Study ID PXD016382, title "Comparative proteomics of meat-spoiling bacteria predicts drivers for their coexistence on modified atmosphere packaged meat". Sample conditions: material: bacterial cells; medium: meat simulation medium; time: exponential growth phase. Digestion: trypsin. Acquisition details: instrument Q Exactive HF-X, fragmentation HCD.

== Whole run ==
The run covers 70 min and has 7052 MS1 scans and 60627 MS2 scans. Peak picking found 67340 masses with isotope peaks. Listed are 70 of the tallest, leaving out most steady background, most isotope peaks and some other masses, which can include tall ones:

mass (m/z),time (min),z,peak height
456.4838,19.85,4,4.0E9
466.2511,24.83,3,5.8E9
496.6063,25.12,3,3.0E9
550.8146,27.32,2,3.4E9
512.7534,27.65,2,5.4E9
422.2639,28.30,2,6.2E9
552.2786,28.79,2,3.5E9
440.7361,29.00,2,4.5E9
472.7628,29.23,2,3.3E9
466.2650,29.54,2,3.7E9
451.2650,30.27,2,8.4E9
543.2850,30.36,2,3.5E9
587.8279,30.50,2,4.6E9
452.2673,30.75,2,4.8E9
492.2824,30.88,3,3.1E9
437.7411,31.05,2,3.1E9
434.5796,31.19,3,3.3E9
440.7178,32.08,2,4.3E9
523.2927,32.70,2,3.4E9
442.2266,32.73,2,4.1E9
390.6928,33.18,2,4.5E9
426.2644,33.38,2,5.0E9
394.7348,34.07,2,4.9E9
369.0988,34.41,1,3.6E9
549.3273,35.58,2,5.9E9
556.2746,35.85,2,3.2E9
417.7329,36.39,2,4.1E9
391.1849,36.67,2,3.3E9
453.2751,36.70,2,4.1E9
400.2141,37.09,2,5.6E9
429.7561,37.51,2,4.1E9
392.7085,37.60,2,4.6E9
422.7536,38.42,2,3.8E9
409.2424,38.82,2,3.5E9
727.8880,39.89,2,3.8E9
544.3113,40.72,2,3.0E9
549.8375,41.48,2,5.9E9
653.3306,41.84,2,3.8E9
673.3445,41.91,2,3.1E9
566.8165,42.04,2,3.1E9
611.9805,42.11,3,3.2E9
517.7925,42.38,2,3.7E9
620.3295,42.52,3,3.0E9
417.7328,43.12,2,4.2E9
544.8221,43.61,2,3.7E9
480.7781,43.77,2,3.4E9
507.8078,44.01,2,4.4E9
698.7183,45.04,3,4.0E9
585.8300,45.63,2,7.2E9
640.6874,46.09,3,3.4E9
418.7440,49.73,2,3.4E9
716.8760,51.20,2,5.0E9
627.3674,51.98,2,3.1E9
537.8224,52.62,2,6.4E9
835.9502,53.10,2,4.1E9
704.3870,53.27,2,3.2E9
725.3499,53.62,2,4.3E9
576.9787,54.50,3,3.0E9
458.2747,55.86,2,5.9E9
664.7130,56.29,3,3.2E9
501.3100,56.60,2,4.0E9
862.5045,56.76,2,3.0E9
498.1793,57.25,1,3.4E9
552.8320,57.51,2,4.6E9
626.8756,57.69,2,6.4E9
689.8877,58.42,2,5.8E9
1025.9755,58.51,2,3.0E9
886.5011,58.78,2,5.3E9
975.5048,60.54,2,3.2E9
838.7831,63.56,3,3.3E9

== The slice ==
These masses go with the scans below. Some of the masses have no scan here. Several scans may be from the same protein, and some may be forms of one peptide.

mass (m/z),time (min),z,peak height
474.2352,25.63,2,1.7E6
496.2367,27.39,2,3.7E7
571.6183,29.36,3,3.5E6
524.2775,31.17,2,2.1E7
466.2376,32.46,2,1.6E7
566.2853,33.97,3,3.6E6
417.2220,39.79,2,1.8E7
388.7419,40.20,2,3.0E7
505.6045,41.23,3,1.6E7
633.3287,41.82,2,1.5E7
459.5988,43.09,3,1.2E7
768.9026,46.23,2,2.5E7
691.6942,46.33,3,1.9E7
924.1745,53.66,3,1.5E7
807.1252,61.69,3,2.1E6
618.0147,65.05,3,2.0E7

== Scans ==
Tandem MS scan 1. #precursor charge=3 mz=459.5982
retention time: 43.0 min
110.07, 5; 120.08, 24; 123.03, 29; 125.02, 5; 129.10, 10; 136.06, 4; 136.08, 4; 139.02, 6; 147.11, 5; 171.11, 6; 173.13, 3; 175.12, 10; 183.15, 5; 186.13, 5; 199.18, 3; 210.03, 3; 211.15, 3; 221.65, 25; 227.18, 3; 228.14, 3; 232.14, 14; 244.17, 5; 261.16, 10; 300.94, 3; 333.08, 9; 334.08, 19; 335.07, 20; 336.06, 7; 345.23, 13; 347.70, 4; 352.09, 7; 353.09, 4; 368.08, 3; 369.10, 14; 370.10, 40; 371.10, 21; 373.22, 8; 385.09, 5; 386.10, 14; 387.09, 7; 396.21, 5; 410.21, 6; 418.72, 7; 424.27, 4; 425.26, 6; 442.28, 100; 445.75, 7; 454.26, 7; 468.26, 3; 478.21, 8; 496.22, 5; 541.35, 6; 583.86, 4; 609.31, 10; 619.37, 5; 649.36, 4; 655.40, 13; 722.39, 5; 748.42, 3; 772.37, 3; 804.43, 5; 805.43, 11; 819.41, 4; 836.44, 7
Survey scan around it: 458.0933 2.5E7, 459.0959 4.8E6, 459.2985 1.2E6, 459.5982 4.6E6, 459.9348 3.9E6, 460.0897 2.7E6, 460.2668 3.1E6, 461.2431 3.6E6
Fragment annotation: y4 at 442.28 | y4++ at 221.65 | y2 at 232.14 | y6 at 655.40 | y3 at 345.23 | y1 at 175.12 | b5 at 609.31 | b4-H2O at 478.21 | b7 at 836.44 | b7++ at 418.72 | y4-NH3 at 425.26 | b7-NH3++ at 410.21 | y5 at 541.35 | immonium H at 110.07 | b4 at 496.22 | b6 at 722.39 | b7-NH3 at 819.41 | y4-H2O at 424.27 | b8++ at 468.26
Peptide matches:
* DDKHLLNVPLGR, probability 99%

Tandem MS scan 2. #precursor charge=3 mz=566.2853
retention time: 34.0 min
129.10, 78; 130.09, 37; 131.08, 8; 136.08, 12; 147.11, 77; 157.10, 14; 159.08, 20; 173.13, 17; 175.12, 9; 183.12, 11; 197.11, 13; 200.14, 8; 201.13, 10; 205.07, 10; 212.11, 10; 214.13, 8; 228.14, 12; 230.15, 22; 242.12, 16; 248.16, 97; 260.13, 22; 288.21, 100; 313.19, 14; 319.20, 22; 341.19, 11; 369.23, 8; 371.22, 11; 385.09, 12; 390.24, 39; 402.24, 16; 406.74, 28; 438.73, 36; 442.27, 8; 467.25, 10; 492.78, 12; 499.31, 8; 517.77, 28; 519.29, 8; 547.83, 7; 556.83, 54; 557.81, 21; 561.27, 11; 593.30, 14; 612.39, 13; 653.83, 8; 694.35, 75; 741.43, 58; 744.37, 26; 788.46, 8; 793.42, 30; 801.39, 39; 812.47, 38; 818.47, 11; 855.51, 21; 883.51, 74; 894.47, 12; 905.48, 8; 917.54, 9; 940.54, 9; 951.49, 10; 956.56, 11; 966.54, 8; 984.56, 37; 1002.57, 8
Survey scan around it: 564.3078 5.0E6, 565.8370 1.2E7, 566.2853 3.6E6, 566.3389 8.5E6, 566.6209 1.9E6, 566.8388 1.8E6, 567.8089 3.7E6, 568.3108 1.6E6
Fragment annotation: a2 at 129.10 | b2 at 157.10 | b3 at 228.14 | immonium Y at 136.08 | y1 at 175.12 | y3 at 369.23 | a3 at 200.14 | y11++ at 653.83
Peptide matches:
* GVAYVQEQHANMPPR, probability 90%

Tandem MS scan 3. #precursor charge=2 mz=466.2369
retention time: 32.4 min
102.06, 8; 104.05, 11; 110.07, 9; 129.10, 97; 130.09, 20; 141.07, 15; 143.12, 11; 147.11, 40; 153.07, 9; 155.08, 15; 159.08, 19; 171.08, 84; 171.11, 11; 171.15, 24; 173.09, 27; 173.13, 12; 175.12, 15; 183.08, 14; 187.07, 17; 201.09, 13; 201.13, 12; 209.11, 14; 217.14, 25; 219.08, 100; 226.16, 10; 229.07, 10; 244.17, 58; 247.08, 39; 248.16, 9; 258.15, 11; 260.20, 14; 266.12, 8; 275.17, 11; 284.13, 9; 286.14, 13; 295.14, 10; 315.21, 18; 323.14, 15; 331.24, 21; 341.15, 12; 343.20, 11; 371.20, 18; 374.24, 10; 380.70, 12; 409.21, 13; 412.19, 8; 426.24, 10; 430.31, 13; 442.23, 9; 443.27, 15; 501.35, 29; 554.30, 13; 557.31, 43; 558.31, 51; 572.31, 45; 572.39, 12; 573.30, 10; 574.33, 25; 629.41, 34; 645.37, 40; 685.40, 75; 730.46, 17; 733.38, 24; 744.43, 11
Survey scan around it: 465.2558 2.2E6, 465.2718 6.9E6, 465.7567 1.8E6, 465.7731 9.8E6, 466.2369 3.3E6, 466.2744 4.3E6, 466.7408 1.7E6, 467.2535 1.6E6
Fragment annotation: a2 at 219.08 | y1-H2O at 129.10 | y6 at 685.40 | y2 at 244.17 | y5 at 572.31 | y1 at 147.11 | b2 at 247.08 | y1-NH3 at 130.09 | internal-IEQ at 371.20 | y3 at 315.21 | y4 at 443.27 | y5-H2O at 554.30 | immonium M at 104.05 | y6++ at 343.20 | y2-H2O at 226.16 | y4-NH3 at 426.24 | b2-H2O at 229.07 | internal-IEQA at 442.23 | immonium E at 102.06
Peptide matches:
* DMIEQAPK, probability 99%

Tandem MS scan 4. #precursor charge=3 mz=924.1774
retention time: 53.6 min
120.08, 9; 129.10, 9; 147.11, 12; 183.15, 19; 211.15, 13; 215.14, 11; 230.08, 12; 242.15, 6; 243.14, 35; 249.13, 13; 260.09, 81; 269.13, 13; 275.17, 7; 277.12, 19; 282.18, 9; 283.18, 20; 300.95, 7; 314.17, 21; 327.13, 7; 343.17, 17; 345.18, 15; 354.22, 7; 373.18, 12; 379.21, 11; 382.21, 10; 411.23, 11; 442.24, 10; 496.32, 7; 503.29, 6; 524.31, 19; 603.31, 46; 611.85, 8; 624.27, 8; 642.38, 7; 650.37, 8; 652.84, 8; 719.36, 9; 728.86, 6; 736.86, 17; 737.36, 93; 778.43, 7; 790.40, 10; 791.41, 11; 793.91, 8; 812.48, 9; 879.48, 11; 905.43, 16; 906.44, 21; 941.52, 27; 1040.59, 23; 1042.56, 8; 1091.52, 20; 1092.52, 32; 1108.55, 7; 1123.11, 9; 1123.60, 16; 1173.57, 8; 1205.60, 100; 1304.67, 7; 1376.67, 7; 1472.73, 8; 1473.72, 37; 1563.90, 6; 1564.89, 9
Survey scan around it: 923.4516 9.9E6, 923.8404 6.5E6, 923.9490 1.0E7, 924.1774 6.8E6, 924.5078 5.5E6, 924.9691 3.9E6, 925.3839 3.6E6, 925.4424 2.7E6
Fragment annotation: y11 at 1205.60 | y11++ at 603.31 | b2 at 243.14 | y10-NH3 isotope at 1092.52 | b3 at 314.17 | internal-PGK at 283.18 | y10-NH3 at 1091.52 | b5 at 524.31 | a2 at 215.14 | b4 at 411.23 | y3 at 379.21 | y8 at 879.48 | immonium F at 120.08 | internal-API at 282.18 | b15 isotope at 1564.89 | y6 at 650.37 | y15-NH3++ at 793.91 | y12++ at 652.84 | b12++ at 611.85 | y10 at 1108.55 | y12 at 1304.67 | a5 at 496.32 | y7 at 778.43 | internal-PND at 327.13 | b15 at 1563.90
Peptide matches:
* IEAPIPGKPYVGIEVPNDTQATVGFR selected as M+2, probability 90%

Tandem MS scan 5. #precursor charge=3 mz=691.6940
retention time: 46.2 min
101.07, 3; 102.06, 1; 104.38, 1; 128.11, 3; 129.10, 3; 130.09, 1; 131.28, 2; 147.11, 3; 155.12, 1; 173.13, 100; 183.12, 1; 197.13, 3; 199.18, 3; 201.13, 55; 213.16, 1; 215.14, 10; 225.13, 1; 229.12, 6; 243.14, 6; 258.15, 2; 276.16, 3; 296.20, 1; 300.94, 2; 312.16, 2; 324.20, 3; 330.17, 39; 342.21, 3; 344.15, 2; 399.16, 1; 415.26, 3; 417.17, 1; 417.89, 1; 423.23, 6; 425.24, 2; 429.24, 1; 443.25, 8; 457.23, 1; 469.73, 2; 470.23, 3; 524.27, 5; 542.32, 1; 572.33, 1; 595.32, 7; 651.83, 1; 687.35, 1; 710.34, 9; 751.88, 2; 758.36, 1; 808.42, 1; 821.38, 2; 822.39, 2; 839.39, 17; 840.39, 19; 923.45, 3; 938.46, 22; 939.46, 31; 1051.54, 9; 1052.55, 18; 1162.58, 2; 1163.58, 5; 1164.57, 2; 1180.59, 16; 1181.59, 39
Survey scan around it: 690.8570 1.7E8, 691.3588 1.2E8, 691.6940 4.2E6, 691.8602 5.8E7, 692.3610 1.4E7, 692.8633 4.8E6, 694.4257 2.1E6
Fragment annotation: b3 at 342.21 | b3-H2O at 324.20 | a2 at 199.18 | y18++ at 923.45 | y15++ at 751.88 | immonium E at 102.06 | y16++ at 808.42 | y6 at 687.35 | y13++ at 651.83 | b4 at 457.23 | y5 at 572.33
Peptide matches:
* LIDDLEAGGYIGPADGSRPR selected as M+1, probability 85%

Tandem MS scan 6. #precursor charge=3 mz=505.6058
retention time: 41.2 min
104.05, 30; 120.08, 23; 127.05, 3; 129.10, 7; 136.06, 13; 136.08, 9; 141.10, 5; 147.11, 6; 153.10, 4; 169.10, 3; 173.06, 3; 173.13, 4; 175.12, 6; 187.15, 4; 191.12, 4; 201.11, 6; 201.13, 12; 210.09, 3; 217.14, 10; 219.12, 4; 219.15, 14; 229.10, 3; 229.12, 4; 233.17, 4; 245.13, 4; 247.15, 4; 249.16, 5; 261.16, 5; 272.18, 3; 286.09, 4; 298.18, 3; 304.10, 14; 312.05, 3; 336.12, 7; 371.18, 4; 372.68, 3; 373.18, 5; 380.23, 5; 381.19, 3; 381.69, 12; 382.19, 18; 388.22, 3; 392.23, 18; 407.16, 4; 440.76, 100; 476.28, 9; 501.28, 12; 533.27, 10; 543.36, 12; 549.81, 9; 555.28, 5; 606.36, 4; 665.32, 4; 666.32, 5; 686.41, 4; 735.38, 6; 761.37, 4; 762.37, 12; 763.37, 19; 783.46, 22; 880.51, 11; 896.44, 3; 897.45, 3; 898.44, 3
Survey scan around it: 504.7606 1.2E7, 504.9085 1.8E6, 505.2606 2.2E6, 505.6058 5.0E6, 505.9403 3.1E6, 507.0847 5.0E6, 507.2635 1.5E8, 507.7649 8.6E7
Fragment annotation: y8++ at 440.76 | immonium M at 104.05 | immonium F at 120.08 | y7 at 783.46 | y7++ at 392.23 | b3 at 304.10 | y4 at 501.28 | y8 at 880.51 | internal-MI-CO at 217.14 | y9++ at 476.28 | y10++ at 549.81 | y1 at 175.12 | internal-PPGK at 380.23 | internal-IF at 261.16 | internal-AP-CO at 141.10 | b3-H2O at 286.09 | internal-IF-CO at 233.17 | y6 at 686.41 | internal-FA-CO at 191.12 | internal-FA at 219.12 | internal-MI at 245.13 | y11++ at 606.36 | internal-AP at 169.10 | b2 at 173.06
Peptide matches:
* GDMIFAPPGKPTQR, probability 99%

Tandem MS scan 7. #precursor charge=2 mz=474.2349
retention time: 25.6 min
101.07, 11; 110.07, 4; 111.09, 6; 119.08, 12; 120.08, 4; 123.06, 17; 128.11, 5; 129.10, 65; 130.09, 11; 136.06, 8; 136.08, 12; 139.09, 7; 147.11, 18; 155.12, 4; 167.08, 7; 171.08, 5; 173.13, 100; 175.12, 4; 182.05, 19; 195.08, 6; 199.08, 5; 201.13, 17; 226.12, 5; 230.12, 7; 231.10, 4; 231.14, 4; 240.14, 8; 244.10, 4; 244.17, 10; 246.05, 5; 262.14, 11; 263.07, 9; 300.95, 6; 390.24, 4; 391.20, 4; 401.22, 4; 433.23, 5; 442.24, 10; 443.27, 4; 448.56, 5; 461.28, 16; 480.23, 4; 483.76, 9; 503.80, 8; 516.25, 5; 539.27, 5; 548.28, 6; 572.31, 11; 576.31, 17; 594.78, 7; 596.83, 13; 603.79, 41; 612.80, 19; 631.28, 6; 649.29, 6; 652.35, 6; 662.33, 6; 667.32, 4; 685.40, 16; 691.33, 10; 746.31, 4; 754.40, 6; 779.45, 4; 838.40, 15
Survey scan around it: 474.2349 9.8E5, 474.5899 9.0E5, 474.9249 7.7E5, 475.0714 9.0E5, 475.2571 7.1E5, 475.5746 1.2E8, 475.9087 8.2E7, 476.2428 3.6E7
Against scan 3, the neutral mass is about 16.00 Da heavier. The peaks in common include that scan's y1, y2, y4, y5 and y6. Moved by the same mass: scan 3's b2 to 263.07.
Fragment annotation: y1-H2O at 129.10 | y1 at 147.11 | y6 at 685.40 | y5 at 572.31 | y1-NH3 at 130.09 | immonium Q at 101.07 | y2 at 244.17 | prec-CH4SO++ at 442.24 | b2 at 263.07 | b2-CH4SO at 199.08 | y4 at 443.27
Peptide matches:
* DM[Oxidation]IEQAPK, probability 90%

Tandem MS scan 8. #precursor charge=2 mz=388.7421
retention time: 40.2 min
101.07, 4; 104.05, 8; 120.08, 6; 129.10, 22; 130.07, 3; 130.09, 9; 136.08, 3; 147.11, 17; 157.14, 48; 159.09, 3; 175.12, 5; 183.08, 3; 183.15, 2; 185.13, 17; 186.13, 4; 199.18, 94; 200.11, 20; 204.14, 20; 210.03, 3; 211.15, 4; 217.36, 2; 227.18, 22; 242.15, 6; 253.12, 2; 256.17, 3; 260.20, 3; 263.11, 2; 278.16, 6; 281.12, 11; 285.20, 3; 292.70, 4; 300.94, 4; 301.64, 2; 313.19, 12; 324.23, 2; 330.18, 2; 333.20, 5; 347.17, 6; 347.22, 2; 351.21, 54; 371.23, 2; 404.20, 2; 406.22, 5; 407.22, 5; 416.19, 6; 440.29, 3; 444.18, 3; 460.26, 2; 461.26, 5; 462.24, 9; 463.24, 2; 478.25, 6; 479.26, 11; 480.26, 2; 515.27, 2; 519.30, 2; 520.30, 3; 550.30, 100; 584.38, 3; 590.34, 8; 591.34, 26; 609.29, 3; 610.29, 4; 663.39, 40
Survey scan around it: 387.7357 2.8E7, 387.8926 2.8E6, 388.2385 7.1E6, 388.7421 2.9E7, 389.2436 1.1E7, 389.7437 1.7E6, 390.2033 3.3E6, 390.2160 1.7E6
Fragment annotation: y5 at 550.30 | a2 at 199.18 | y3 at 351.21 | internal-LA-CO at 157.14 | y6 at 663.39 | y1-H2O at 129.10 | b2 at 227.18 | internal-AQ at 200.11 | y2 at 204.14 | internal-LA at 185.13 | y1 at 147.11 | internal-LAQ at 313.19 | y4 at 479.26 | y1-NH3 at 130.09 | y4-NH3 at 462.24 | immonium F at 120.08 | y3-H2O at 333.20 | y4-H2O at 461.26 | internal-LA isotope at 186.13 | immonium Q at 101.07 | internal-AQFG at 404.20
Peptide matches:
* LLAQFGK, probability 99%

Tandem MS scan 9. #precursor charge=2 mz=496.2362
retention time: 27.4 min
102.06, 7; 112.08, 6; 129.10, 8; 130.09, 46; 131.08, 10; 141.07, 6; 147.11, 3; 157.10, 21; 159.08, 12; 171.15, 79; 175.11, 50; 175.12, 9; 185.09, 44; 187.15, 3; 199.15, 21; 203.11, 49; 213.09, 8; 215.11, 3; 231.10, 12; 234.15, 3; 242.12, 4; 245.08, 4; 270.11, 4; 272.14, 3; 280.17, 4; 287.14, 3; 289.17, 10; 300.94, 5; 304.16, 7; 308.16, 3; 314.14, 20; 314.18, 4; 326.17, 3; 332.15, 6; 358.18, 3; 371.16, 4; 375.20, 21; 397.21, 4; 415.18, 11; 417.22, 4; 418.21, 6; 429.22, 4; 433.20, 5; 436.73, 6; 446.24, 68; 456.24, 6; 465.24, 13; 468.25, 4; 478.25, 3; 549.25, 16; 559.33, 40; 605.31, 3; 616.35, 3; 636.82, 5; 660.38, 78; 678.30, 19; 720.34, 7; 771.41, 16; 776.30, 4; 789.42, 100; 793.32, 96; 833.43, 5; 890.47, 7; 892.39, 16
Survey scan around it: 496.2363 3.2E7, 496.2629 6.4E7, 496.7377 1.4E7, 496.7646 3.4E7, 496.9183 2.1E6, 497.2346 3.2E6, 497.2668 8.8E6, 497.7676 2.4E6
Fragment annotation: y6 at 793.32 | a2 at 171.15 | b2 at 199.15 | y5 at 678.30 | y7 at 892.39 | y4 at 549.25 | y2 at 289.17 | y1 at 175.12 | immonium E at 102.06 | y3 at 418.21 | y6-NH3 at 776.30 | b3 at 314.18 | y2-NH3 at 272.14
Peptide matches:
* VVDEMENR, probability 99%
Apparently also in the isolation window: TTETIAAER [z=2] - b2 at 203.11 | y2 at 304.16 | b3 at 332.15 | y3 at 375.20 | b4 at 433.20 | y4 at 446.24 | y5 at 559.33 | y6 at 660.38 | y7 at 789.42 | y8 at 890.47

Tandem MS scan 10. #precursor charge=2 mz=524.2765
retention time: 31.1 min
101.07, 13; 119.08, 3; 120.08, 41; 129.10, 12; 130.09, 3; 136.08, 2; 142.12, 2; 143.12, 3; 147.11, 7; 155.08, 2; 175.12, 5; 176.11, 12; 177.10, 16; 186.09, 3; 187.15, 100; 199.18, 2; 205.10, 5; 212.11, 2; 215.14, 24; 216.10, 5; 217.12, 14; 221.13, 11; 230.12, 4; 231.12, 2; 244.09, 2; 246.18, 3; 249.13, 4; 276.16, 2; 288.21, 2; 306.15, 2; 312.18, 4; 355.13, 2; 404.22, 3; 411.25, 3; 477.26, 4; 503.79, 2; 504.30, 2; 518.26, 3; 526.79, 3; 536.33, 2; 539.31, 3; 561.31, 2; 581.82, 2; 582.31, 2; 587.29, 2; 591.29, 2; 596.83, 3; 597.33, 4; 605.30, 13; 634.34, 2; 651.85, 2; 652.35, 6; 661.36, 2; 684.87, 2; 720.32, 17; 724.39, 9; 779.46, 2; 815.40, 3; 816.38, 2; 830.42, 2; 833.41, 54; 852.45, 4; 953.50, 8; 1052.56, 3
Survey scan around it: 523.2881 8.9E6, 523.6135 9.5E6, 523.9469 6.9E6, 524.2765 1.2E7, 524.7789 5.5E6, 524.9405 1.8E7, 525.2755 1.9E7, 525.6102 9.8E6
Fragment annotation: a2 at 187.15 | y8 at 833.41 | b2 at 215.14 | y7 at 720.32 | y6 at 605.30 | y1-H2O at 129.10 | y1 at 147.11 | y4 at 404.22 | y8-H2O at 815.40 | y5 at 518.26 | y1-NH3 at 130.09 | y8-NH3 at 816.38 | y2 at 276.16
Peptide matches:
* TILDSNGAEK, probability 99%

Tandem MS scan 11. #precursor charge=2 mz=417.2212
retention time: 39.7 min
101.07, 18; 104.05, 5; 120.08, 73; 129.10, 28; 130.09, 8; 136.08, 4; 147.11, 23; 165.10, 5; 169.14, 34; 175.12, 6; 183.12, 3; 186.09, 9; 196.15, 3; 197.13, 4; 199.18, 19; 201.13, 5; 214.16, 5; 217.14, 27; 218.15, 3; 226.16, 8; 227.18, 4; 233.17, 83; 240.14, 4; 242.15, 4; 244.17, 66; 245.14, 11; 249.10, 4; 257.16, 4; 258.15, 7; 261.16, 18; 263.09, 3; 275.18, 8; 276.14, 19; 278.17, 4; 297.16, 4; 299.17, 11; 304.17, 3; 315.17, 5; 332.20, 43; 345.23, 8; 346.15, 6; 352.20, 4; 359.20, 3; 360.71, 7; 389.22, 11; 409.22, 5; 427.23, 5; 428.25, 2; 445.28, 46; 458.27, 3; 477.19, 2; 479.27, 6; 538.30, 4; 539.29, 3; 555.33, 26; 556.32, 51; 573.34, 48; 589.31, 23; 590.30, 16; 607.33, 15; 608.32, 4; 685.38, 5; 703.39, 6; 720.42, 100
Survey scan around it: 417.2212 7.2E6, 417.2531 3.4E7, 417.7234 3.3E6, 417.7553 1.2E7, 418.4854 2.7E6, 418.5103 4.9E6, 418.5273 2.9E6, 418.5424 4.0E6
Fragment annotation: y2 at 244.17 | y1-H2O at 129.10 | a2 at 217.14 | y5 at 589.31 | y1 at 147.11 | b2 at 245.14 | y1-NH3 at 130.09 | y2-H2O at 226.16 | immonium M at 104.05 | y4 at 458.27 | y3 at 359.20
Peptide matches:
* LMMVDPK, probability 98%

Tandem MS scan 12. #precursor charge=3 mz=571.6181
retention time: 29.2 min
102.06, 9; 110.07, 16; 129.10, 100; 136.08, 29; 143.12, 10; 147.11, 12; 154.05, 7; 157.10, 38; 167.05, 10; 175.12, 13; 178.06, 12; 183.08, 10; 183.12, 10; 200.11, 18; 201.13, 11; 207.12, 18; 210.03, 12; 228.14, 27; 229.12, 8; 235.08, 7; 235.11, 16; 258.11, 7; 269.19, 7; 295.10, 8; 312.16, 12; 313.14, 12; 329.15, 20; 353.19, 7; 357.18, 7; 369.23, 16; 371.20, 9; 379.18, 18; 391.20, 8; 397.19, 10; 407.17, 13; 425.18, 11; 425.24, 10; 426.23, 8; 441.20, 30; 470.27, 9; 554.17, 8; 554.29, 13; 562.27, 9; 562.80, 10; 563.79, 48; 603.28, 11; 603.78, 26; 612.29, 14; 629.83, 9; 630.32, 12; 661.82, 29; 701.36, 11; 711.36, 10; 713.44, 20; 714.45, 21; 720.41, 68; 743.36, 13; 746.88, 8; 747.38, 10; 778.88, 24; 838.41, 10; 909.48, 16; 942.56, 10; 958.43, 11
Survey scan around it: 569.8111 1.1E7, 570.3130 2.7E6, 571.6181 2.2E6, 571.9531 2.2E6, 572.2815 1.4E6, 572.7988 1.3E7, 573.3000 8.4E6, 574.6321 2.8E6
Against scan 2, this peptide measures about 16.00 Da heavier. Shared peaks include that scan's b2, b3, y1 and y3. Shifted by that mass, divided by the ion's charge: that scan's y11++ to 661.82.
Fragment annotation: a2 at 129.10 | b2 at 157.10 | y11++ at 661.82 | immonium Y at 136.08 | b3 at 228.14 | y10-NH3++ at 603.78 | y13++ at 778.88 | y3 at 369.23 | immonium H at 110.07 | y10++ at 612.29 | y12++ at 743.36 | y1 at 175.12 | y5 at 630.32 | y6 at 701.36 | y10-H2O++ at 603.28 | y7 at 838.41 | y12-CH4SO++ at 711.36 | b7 at 747.38 | y11-CH4SO++ at 629.83 | immonium E at 102.06 | y13-CH4SO++ at 746.88 | b4 at 391.20 | internal-VQE at 357.18
Peptide matches:
* GVAYVQEQHANM[Oxidation]PPR, probability 99%

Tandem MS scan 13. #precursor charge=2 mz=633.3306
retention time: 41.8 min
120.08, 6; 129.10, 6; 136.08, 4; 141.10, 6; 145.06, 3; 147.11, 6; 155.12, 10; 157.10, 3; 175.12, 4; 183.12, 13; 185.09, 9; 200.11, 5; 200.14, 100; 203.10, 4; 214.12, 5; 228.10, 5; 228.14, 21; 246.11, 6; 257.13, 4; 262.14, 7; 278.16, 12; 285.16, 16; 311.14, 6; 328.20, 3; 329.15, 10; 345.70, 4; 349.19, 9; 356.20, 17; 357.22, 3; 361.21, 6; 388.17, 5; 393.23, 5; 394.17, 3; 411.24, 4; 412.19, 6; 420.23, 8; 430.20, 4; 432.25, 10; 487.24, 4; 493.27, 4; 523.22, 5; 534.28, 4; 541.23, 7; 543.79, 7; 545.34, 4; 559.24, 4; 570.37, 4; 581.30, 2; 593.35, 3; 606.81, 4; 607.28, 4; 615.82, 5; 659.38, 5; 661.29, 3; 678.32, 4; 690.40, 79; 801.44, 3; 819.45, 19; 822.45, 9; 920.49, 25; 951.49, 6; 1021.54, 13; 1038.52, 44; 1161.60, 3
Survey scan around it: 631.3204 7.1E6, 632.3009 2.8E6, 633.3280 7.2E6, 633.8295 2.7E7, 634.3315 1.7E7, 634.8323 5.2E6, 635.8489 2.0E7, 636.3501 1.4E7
Fragment annotation: a2 at 200.14 | y9 at 1038.52 | b2 at 228.14 | y4 at 432.25 | y7 at 822.45 | y2 at 262.14 | y3 at 361.21 | y1 at 147.11 | y1-H2O at 129.10 | y8 at 951.49 | y6 at 659.38 | immonium Y at 136.08 | b5 at 607.28 | y5 at 545.34
Peptide matches:
* NISEYNLAVDK, probability 99%
Apparently also in the isolation window: SGTTTEPSIAFR [z=2] - b2 at 145.06 | b3 at 246.11 | y3 at 393.23 | y5 at 593.35 | y6 at 690.40 | y7 at 819.45 | y8 at 920.49 | y9 at 1021.54

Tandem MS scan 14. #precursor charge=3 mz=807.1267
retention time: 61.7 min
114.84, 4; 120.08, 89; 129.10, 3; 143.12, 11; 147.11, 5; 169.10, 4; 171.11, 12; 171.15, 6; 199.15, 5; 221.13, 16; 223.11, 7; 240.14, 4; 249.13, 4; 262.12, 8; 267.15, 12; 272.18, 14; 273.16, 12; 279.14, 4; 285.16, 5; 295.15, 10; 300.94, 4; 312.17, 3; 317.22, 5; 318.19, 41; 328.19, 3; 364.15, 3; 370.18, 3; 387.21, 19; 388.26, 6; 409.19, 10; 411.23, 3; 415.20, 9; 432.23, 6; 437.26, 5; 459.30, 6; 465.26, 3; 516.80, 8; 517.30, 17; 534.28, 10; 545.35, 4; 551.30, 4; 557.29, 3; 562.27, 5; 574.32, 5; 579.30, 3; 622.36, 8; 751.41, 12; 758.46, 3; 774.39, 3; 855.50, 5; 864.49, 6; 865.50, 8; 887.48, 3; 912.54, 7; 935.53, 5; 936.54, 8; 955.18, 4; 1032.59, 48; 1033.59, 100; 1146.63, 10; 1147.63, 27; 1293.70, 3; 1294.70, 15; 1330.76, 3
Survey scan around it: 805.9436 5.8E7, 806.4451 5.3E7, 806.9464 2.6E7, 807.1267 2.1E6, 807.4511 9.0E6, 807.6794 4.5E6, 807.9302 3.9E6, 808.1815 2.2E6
Fragment annotation: none made
Peptide matches: not identified

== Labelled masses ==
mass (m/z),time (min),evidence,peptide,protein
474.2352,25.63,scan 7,DM[Oxidation]IEQAPK,Cell division protein FtsK (A0AB35G0E8)
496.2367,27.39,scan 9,VVDEMENR,Cell division protein FtsK (A0AB35G0E8)
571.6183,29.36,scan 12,GVAYVQEQHANM[Oxidation]PPR,Cell division protein FtsK (A0AB35G0E8)
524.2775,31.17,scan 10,TILDSNGAEK,Cell division protein FtsK (A0AB35G0E8)
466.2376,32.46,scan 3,DMIEQAPK,Cell division protein FtsK (A0AB35G0E8)
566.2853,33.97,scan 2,GVAYVQEQHANMPPR,Cell division protein FtsK (A0AB35G0E8)
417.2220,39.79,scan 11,LMMVDPK,Cell division protein FtsK (A0AB35G0E8)
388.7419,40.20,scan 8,LLAQFGK,Cell division protein FtsK (A0AB35G0E8)
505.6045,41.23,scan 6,GDMIFAPPGKPTQR,Cell division protein FtsK (A0AB35G0E8)
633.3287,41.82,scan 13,NISEYNLAVDK,Cell division protein FtsK (A0AB35G0E8)
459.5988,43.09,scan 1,DDKHLLNVPLGR,Cell division protein FtsK (A0AB35G0E8)
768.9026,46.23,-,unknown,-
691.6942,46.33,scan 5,LIDDLEAGGYIGPADGSRPR selected as M+1,Cell division protein FtsK (A0AB35G0E8)
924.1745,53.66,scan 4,IEAPIPGKPYVGIEVPNDTQATVGFR selected as M+2,Cell division protein FtsK (A0AB35G0E8)
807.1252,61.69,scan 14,unknown,-
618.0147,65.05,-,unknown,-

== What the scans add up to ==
- Scans 1, 2, 3, 4, 5, 6, 7, 8, 9, 10, 11, 12 and 13: 11 peptides of Cell division protein FtsK (KII88_07375, A0AB35G0E8). These scans cover residues 196-210, 396-441, 490-496, 527-534, 537-543, 545-555, 646-655, 660-673 and 760-779 of its 793 residues.